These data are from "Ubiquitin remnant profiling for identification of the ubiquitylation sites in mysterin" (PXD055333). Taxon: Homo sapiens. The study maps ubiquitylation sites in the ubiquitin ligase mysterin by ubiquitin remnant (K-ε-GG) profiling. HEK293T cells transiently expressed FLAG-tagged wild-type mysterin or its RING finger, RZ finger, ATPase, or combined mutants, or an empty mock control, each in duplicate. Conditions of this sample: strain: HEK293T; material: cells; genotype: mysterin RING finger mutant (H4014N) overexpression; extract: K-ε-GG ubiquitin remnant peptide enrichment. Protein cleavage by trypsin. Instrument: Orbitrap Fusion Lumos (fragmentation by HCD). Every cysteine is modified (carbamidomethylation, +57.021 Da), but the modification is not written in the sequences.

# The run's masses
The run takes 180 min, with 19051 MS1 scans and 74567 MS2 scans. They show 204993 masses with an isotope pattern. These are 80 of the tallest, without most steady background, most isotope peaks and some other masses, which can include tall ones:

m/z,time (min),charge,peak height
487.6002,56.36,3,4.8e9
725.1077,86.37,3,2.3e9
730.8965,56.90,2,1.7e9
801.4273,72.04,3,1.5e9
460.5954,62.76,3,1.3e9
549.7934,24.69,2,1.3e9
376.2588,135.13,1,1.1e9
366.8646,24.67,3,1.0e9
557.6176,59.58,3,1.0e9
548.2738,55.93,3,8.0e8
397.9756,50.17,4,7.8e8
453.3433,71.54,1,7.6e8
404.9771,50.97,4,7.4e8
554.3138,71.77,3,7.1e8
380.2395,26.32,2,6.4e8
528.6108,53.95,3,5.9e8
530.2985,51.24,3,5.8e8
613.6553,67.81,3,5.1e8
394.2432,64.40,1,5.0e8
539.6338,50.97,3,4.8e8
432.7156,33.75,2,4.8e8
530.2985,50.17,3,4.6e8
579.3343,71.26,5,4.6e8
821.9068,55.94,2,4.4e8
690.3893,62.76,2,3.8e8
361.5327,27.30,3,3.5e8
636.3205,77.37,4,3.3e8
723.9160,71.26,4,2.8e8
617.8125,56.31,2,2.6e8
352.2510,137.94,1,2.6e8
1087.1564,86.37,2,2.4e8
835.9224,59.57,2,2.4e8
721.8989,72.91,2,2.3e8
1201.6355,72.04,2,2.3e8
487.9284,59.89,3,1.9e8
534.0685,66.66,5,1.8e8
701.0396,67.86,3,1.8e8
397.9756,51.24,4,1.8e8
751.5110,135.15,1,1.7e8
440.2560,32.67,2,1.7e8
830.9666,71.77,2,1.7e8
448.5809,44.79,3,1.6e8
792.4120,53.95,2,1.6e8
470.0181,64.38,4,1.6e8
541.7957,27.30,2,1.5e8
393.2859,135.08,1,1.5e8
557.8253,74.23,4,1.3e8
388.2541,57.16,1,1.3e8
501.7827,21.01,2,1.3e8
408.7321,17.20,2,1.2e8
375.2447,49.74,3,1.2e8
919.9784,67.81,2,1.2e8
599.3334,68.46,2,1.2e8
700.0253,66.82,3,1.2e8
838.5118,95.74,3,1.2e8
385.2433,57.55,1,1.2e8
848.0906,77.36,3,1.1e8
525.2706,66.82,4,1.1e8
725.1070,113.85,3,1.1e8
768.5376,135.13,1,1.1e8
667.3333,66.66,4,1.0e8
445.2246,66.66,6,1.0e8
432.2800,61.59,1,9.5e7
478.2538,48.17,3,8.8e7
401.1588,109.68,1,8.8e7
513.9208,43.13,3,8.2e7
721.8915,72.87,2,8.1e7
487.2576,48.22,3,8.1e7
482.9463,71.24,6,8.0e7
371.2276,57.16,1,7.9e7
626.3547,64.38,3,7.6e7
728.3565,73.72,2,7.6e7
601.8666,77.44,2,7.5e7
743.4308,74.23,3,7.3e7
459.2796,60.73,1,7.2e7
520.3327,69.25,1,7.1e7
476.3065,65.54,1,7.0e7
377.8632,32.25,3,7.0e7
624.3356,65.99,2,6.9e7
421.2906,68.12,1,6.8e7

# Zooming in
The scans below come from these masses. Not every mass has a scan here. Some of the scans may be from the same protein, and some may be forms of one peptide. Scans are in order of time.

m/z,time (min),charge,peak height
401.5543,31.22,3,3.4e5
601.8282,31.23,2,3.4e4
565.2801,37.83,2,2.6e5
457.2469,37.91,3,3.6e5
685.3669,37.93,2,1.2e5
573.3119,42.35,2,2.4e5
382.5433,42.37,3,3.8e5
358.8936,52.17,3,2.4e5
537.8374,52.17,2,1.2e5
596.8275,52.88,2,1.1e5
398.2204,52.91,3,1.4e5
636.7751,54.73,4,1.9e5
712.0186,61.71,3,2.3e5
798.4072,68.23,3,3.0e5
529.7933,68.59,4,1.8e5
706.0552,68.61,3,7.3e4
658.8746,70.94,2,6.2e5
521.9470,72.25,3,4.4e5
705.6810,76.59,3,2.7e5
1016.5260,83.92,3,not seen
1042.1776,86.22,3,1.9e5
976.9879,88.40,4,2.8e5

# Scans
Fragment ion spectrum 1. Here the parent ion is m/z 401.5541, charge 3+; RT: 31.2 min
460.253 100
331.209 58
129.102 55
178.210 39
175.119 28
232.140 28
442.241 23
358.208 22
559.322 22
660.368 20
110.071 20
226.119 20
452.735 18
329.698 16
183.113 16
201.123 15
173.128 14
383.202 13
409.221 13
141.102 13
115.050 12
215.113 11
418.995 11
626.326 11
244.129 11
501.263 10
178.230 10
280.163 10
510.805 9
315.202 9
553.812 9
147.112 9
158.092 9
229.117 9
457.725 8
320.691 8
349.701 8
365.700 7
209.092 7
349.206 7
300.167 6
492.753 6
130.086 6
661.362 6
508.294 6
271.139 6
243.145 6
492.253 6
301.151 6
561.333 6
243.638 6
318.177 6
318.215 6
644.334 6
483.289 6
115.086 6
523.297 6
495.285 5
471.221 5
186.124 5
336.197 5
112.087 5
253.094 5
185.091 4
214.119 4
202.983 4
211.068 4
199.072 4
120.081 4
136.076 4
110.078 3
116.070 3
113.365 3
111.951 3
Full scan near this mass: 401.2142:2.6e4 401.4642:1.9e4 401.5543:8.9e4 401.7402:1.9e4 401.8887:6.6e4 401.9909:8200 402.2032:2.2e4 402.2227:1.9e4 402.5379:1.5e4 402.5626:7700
Marked peaks: 175.119 (y1), 232.140 (y2), 331.209 (y3), 460.253 (y4), 559.322 (y5), 280.163 (y5++), 660.368 (y6), 244.129 (b2), 301.151 (b3), 644.334 (b5), 158.092 (y1-NH3), 215.113 (y2-NH3), 442.241 (y4-H2O), 226.119 (b2-H2O), 626.326 (b5-H2O), 112.087 (R-NH3 immonium)
Peptide call: DKGK[GG]TVEVGR, probability 95%
Source protein: Eukaryotic peptide chain release factor GTP-binding subunit ERF3A (GSPT1, P15170) (or a close relative)

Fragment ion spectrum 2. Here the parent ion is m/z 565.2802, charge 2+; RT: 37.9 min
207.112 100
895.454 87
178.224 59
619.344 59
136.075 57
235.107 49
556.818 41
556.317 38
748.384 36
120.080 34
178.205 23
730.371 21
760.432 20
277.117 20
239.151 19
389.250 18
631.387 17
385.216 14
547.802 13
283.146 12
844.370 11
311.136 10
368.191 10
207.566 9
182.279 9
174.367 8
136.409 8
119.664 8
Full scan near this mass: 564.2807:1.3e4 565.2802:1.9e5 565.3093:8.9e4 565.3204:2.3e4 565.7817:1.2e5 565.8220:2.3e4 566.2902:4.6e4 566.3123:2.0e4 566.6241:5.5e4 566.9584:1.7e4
Marked peaks: 389.250 (y2), 619.344 (y4), 748.384 (y5), 895.454 (y6), 235.107 (b2), 730.371 (y5-H2O), 207.112 (a2), 277.117 (int. FE), 120.080 (F immonium), 136.075 (Y immonium)
Peptide call: AYFETEK[GG]K, probability 50% / AYFETEKK[GG], probability 50%
Source protein: Eukaryotic peptide chain release factor GTP-binding subunit ERF3A (GSPT1, P15170)

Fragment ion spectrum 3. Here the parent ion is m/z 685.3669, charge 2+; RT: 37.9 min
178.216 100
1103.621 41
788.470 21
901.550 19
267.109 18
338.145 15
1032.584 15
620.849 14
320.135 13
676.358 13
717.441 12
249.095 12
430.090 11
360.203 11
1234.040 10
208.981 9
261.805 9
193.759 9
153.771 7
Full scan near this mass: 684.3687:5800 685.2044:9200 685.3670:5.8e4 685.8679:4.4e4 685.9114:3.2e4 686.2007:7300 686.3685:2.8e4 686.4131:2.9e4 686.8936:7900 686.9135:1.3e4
Marked peaks: 788.470 (y7), 901.550 (y8), 1032.584 (y9), 1103.621 (y10), 620.849 (y11++), 267.109 (b2), 338.145 (b3), 249.095 (b2-H2O), 320.135 (b3-H2O), 676.358 (precursor-H2O++)
Peptide call: EHAMLAK[GG]TAGVK, probability 60% / EHAMLAKTAGVK[GG], probability 30%
Source protein: Eukaryotic peptide chain release factor GTP-binding subunit ERF3A (GSPT1, P15170) (or a close relative)

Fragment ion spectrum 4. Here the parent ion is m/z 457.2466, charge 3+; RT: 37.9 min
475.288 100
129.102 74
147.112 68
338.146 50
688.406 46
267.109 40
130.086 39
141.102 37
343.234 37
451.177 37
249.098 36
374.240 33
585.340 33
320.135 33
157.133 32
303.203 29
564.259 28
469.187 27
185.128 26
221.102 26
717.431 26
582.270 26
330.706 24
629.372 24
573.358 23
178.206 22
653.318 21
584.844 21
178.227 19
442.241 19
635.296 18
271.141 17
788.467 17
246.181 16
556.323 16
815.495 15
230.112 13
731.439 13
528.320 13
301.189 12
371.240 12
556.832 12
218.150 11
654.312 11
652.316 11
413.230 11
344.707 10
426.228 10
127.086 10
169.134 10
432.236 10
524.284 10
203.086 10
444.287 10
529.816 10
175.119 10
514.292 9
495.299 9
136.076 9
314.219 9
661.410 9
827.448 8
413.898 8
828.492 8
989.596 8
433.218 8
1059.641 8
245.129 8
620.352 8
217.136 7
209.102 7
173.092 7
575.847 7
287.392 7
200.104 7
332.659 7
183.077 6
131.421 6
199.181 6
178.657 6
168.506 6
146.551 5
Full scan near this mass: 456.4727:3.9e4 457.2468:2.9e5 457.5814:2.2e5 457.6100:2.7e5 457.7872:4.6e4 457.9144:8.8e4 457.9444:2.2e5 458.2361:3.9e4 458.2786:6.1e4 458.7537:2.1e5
Marked peaks: 147.112 (y1), 246.181 (y2), 303.203 (y3), 374.240 (y4), 475.288 (y5), 717.431 (y6), 788.467 (y7), 267.109 (b2), 338.146 (b3), 469.187 (b4), 582.270 (b5), 129.102 (y1-H2O), 130.086 (y1-NH3), 249.098 (b2-H2O), 320.135 (b3-H2O), 451.177 (b4-H2O), 564.259 (b5-H2O), 635.296 (b6-H2O), 157.133 (int. LA-CO), 173.092 (int. TA), 185.128 (int. LA), 203.086 (int. AM), 209.102 (int. HA), 230.112 (int. TAG)
Peptide call: EHAMLAK[GG]TAGVK, probability 99%
Source protein: Eukaryotic peptide chain release factor GTP-binding subunit ERF3A (GSPT1, P15170) (or a close relative)

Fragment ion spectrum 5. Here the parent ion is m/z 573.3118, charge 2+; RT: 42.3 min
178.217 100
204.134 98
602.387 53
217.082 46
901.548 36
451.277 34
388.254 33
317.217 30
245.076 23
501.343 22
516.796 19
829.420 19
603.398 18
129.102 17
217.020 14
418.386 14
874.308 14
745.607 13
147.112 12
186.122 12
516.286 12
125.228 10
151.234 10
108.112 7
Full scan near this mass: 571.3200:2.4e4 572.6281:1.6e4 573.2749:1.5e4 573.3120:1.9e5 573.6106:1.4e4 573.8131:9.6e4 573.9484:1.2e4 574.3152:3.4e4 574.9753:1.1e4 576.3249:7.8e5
Marked peaks: 147.112 (y1), 204.134 (y2), 317.217 (y3), 388.254 (y4), 501.343 (y5), 602.387 (y6), 901.548 (y8), 451.277 (y8++), 245.076 (b2), 129.102 (y1-H2O), 186.122 (y2-H2O), 217.082 (a2)
Peptide call: DEGK[GG]TIAIGK, probability 99%
Source protein: Eukaryotic peptide chain release factor GTP-binding subunit ERF3A (GSPT1, P15170) (or a close relative)

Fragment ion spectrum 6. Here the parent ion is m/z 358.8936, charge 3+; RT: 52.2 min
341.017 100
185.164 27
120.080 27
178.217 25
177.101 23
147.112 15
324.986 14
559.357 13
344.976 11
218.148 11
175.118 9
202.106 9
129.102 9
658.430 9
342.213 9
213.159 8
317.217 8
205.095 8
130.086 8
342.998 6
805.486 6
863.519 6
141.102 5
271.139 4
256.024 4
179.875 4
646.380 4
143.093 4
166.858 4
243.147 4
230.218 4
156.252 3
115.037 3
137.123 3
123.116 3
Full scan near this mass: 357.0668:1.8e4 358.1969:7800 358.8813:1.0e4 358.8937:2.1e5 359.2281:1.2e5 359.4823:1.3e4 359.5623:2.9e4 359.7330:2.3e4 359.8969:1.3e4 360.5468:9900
Marked peaks: 147.112 (y1), 218.148 (y2), 317.217 (y3), 559.357 (y4), 658.430 (y5), 805.486 (y6), 213.159 (b2), 129.102 (y1-H2O), 130.086 (y1-NH3), 185.164 (a2), 120.080 (F immonium)
Peptide call: VLGFVK[GG]VAK, probability 99%
Source protein: 4-trimethylaminobutyraldehyde dehydrogenase (ALDH9A1, P49189)

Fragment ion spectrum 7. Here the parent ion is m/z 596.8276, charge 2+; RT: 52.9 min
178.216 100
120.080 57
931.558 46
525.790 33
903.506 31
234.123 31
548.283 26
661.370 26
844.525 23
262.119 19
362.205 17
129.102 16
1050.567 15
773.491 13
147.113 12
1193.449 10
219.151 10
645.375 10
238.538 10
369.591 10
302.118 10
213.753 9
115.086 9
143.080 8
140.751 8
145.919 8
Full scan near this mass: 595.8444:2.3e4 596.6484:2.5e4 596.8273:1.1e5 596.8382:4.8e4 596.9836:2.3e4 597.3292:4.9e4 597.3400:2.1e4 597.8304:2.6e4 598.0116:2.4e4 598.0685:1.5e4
Marked peaks: 147.113 (y1), 362.205 (y3), 548.283 (y4), 661.370 (y5), 903.506 (y6), 1050.567 (y7), 525.790 (y7++), 143.080 (b2), 645.375 (b5), 129.102 (y1-H2O), 115.086 (a2), 120.080 (F immonium)
Peptide call: AAFK[GG]IWSQK, probability 99%
Source protein: 4-trimethylaminobutyraldehyde dehydrogenase (ALDH9A1, P49189)

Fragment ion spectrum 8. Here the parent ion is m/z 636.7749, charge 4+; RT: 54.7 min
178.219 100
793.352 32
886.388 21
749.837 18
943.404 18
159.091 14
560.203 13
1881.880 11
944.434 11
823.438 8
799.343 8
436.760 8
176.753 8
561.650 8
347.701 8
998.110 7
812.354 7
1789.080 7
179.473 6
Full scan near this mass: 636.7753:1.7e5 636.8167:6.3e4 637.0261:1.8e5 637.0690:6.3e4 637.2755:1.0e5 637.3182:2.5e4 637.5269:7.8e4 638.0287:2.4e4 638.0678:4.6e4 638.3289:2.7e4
Marked peaks: 749.837 (y10++), 793.352 (y11++), 886.388 (y12++), 943.404 (y13++), 560.203 (b5), 159.091 (W immonium)
Peptide call: MDDPTVNWSNERYEECK[GG]EK, probability 75% / MDDPTVNWSNERYEECKEK[GG], probability 15%
Source protein: Eukaryotic peptide chain release factor GTP-binding subunit ERF3A (GSPT1, P15170)

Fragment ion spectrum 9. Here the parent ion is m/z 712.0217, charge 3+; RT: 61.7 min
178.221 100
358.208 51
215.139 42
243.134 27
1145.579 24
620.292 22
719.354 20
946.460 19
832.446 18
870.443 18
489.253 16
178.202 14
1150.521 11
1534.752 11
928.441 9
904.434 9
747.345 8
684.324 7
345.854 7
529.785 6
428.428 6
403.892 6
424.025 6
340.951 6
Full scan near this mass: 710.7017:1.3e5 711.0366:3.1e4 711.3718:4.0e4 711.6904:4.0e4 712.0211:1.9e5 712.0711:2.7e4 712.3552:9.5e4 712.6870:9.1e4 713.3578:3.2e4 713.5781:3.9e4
Marked peaks: 358.208 (y3), 489.253 (y4), 620.292 (y5), 719.354 (y6), 832.446 (y7), 1145.579 (y10), 946.460 (y16++), 243.134 (b2), 747.345 (b7), 928.441 (b16-H2O++), 215.139 (a2)
Peptide call: LESGSICK[GG]GQQLVMMPNK, probability 90%
Source protein: Eukaryotic peptide chain release factor GTP-binding subunit ERF3A (GSPT1, P15170)

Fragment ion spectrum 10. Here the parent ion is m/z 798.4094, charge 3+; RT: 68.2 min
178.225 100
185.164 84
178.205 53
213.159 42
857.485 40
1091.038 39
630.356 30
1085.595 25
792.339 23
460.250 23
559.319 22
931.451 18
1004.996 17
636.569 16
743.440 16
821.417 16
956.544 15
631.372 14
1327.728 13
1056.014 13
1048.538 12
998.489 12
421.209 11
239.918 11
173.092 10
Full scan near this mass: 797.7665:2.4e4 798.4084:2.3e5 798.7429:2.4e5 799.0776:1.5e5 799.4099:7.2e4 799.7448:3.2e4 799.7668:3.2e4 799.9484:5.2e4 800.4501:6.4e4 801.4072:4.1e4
Marked peaks: 460.250 (y4), 559.319 (y5), 630.356 (y6), 743.440 (y7), 857.485 (y8), 956.544 (y9), 1085.595 (y10), 1327.728 (y11), 931.451 (y16++), 1004.996 (y17++), 1091.038 (y19++), 213.159 (b2), 185.164 (a2), 173.092 (int. AT), 421.209 (int. ATFT)
Peptide call: VIATFTCSGEK[GG]EVNLAVQNAK, probability 99%
Source protein: 4-trimethylaminobutyraldehyde dehydrogenase (ALDH9A1, P49189)

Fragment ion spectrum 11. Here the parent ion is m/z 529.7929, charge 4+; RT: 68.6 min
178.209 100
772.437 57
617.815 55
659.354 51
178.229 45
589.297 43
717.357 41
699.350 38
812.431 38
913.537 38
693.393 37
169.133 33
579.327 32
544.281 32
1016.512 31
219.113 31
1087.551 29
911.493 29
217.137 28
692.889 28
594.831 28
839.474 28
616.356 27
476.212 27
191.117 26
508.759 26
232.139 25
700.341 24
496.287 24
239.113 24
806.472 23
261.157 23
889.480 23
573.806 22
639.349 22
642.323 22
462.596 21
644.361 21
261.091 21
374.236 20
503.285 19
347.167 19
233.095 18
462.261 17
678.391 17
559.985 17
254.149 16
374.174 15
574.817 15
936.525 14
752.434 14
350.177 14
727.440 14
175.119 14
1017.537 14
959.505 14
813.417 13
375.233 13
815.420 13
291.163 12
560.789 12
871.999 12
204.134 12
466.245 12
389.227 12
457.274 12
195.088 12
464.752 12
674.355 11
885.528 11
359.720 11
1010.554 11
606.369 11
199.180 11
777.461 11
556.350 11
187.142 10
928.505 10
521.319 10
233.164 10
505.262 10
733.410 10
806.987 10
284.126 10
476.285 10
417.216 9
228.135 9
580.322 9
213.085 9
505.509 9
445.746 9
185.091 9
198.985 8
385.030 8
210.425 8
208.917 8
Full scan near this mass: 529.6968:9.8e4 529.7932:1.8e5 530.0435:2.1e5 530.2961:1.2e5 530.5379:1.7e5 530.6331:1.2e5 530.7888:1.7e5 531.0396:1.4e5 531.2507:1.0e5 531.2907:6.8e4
Marked peaks: 204.134 (y2), 261.157 (y3), 374.236 (y4), 503.285 (y5), 616.356 (y6), 913.537 (y9), 457.274 (y9++), 521.319 (y10++), 606.369 (y12++), 727.440 (y13++), 806.472 (y15++), 871.999 (y16++), 936.525 (y17++), 374.174 (b3), 928.505 (b16++), 642.323 (b11-NH3++), 217.137 (a2)
Peptide call: IMEMSAK[GG]GIKPVTLELGGK, probability 98%
Source protein: 4-trimethylaminobutyraldehyde dehydrogenase (ALDH9A1, P49189)

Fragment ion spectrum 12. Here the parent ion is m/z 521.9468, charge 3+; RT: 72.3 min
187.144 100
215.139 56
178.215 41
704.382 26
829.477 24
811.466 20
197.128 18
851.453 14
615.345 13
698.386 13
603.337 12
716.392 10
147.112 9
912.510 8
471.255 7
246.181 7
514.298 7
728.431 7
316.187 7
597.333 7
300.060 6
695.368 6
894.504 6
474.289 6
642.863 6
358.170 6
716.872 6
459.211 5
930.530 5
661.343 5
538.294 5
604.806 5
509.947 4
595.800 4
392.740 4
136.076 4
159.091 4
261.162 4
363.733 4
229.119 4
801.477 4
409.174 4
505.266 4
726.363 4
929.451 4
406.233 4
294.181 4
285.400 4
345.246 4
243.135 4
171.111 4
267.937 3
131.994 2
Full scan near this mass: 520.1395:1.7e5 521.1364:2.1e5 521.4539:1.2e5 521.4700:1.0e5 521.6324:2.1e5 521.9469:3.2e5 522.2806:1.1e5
Marked peaks: 147.112 (y1), 246.181 (y2), 345.246 (y3), 474.289 (y4), 603.337 (y5), 704.382 (y6), 851.453 (y7), 604.806 (y9++), 661.343 (y10++), 243.135 (b2), 538.294 (y8-H2O++), 595.800 (y9-H2O++), 695.368 (b5-H2O), 215.139 (a2), 459.211 (int. TEEV), 471.255 (int. LDK[GG])
Peptide call: EILDK[GG]FTEEVVK, probability 99%
Source protein: 4-trimethylaminobutyraldehyde dehydrogenase (ALDH9A1, P49189)

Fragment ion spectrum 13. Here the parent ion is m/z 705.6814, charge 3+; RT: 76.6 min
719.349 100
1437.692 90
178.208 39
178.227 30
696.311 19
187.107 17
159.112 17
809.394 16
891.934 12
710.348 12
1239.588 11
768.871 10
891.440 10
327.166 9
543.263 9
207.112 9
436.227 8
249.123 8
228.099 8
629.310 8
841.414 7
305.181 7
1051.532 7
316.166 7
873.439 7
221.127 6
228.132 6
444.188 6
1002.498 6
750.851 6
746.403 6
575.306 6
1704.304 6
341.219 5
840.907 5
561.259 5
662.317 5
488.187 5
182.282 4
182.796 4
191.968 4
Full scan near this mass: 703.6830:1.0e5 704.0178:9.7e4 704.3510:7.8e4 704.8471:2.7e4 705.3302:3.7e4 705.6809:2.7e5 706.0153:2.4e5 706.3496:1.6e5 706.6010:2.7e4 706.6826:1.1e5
Marked peaks: 305.181 (y3), 436.227 (y4), 696.311 (y6), 809.394 (y7), 1051.532 (y8), 1239.588 (y10), 1437.692 (y12), 719.349 (y12++), 768.871 (y13++), 840.907 (y15++), 891.440 (y16++), 187.107 (b2), 662.317 (y11-NH3++), 710.348 (y12-H2O++), 316.166 (b3-H2O), 561.259 (b6-H2O), 159.112 (a2), 221.127 (int. FT-CO), 249.123 (int. FT), 629.310 (int. PTGMK[GG]), 841.414 (y15++ iso1), 891.934 (y16++ iso1)
Peptide call: VSFTGSVPTGMK[GG]IMEMSAK, probability 99%
Source protein: 4-trimethylaminobutyraldehyde dehydrogenase (ALDH9A1, P49189)

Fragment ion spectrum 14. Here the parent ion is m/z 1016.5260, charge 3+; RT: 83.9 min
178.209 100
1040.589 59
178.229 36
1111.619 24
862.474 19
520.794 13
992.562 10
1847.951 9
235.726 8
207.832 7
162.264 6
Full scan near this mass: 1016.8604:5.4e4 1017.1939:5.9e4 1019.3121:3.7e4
Marked peaks: 1040.589 (y8), 520.794 (y8++), 1111.619 (y9), 862.474 (b8)
Peptide call: HNVEVLGILSDDVETDTVAPGENLK[GG]IR, probability 60%
Source protein: Eukaryotic peptide chain release factor GTP-binding subunit ERF3A (GSPT1, P15170), if the peptide is right

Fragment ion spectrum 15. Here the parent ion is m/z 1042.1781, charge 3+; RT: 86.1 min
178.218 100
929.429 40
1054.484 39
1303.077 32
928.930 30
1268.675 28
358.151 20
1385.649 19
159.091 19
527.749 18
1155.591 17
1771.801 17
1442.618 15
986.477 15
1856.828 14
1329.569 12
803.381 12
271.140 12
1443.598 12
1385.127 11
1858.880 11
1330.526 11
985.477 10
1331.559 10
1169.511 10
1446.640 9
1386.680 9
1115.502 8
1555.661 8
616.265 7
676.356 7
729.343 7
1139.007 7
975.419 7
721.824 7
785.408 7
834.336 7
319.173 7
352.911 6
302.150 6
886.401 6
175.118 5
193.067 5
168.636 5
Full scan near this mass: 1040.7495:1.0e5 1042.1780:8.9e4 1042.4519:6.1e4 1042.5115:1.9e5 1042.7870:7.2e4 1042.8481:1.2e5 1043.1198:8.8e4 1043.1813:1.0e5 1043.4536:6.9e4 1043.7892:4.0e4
Marked peaks: 175.118 (y1), 319.173 (y3), 616.265 (y5), 729.343 (y6), 1054.484 (y9), 527.749 (y9++), 1169.511 (y10), 1329.569 (y11), 1442.618 (y12), 721.824 (y12++), 1856.828 (y16), 928.930 (y16++), 985.477 (y17++), 1385.127 (y24++), 1155.591 (b9), 1268.675 (b10), 785.408 (b13++), 302.150 (y3-NH3), 929.429 (y16++ iso1)
Peptide call: LK[GG]GIEEEEILPGFILCDPNNLCHSGR, probability 90%
Source protein: Eukaryotic peptide chain release factor GTP-binding subunit ERF3A (GSPT1, P15170)

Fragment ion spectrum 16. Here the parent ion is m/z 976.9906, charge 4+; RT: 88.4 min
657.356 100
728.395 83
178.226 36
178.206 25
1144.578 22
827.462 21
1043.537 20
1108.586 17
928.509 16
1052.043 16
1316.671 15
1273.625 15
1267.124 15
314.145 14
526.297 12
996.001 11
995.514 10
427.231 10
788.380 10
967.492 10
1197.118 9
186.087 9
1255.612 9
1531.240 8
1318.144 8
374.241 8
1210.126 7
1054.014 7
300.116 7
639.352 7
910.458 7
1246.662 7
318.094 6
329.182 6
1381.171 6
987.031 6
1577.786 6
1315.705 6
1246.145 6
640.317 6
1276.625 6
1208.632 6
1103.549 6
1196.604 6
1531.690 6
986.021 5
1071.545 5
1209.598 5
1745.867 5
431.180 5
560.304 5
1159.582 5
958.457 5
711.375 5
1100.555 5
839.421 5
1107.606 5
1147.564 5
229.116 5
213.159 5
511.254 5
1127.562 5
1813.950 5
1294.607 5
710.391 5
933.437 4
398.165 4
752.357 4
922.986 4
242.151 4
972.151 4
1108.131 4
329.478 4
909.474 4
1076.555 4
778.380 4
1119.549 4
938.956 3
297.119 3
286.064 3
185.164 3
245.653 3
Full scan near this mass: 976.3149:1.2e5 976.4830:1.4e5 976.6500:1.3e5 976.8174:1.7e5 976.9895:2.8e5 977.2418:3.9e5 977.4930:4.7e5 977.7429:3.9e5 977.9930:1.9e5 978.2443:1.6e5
Marked peaks: 374.241 (y3), 560.304 (y5), 657.356 (y6), 329.182 (y6++), 728.395 (y7), 827.462 (y8), 928.509 (y9), 1043.537 (y10), 1144.578 (y11), 1273.625 (y12), 186.087 (b2), 314.145 (b3), 427.231 (b4), 526.297 (b5), 788.380 (b7), 910.458 (b15++), 1052.043 (b18++), 1108.586 (b19++), 1267.124 (b22++), 1316.671 (b23++), 1381.171 (b24++), 639.352 (y6-H2O), 710.391 (y7-H2O), 711.375 (y7-NH3), 1127.562 (y11-NH3), 1255.612 (y12-H2O), 297.119 (b3-NH3), 640.317 (b6-NH3), 1531.240 (b27-NH3++), 185.164 (int. LV-CO), 213.159 (int. LV), 229.116 (int. VE), 242.151 (int. QL), 318.094 (int. SDD), 398.165 (int. PGEN), 431.180 (int. LSDD), 511.254 (int. PGENL)
Peptide call: GQQLVMMPNK[GG]HNVEVLGILSDDVETDTVAPGENLK, probability 99%
Source protein: Eukaryotic peptide chain release factor GTP-binding subunit ERF3A (GSPT1, P15170)

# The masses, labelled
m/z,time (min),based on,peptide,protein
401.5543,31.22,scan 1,DKGK[GG]TVEVGR,GSPT1 (or a close relative)
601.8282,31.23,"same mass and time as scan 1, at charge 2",DKGK[GG]TVEVGR,GSPT1 (or a close relative)
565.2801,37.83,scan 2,AYFETEK[GG]K (site uncertain),GSPT1
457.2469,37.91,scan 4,EHAMLAK[GG]TAGVK,GSPT1 (or a close relative)
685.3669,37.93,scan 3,EHAMLAK[GG]TAGVK (site uncertain),GSPT1 (or a close relative)
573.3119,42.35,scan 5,DEGK[GG]TIAIGK,GSPT1 (or a close relative)
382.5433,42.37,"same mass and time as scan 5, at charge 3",DEGK[GG]TIAIGK,GSPT1 (or a close relative)
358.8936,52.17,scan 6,VLGFVK[GG]VAK,ALDH9A1
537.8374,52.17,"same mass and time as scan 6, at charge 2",VLGFVK[GG]VAK,ALDH9A1
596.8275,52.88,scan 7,AAFK[GG]IWSQK,ALDH9A1
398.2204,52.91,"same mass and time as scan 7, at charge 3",AAFK[GG]IWSQK,ALDH9A1
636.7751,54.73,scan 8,MDDPTVNWSNERYEECK[GG]EK (site uncertain),GSPT1
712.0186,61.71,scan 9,LESGSICK[GG]GQQLVMMPNK,GSPT1
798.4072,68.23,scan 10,VIATFTCSGEK[GG]EVNLAVQNAK,ALDH9A1
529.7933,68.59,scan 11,IMEMSAK[GG]GIKPVTLELGGK,ALDH9A1
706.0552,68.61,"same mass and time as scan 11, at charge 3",IMEMSAK[GG]GIKPVTLELGGK,ALDH9A1
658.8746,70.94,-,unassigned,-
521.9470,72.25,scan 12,EILDK[GG]FTEEVVK,ALDH9A1
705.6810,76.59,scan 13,VSFTGSVPTGMK[GG]IMEMSAK,ALDH9A1
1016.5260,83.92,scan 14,HNVEVLGILSDDVETDTVAPGENLK[GG]IR (uncertain),"GSPT1, if the peptide is right"
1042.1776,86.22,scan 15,LK[GG]GIEEEEILPGFILCDPNNLCHSGR,GSPT1
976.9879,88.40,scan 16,GQQLVMMPNK[GG]HNVEVLGILSDDVETDTVAPGENLK,GSPT1

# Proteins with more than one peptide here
- Scans 1, 2, 3, 4, 5, 8, 9, 15 and 16: 8 peptides of Eukaryotic peptide chain release factor GTP-binding subunit ERF3A (GSPT1, P15170). These scans cover residues 135-152, 202-213, 222-240, 321-363, 366-391 and 481-490 of its 499 residues. 3 of the peptides could also come from a close relative. Scan 14 may belong here too.
- Scans 6, 7, 10, 11, 12 and 13: 6 peptides of 4-trimethylaminobutyraldehyde dehydrogenase (ALDH9A1, P49189). These scans cover residues 39-68, 228-258, 299-310 and 339-347 of its 494 residues.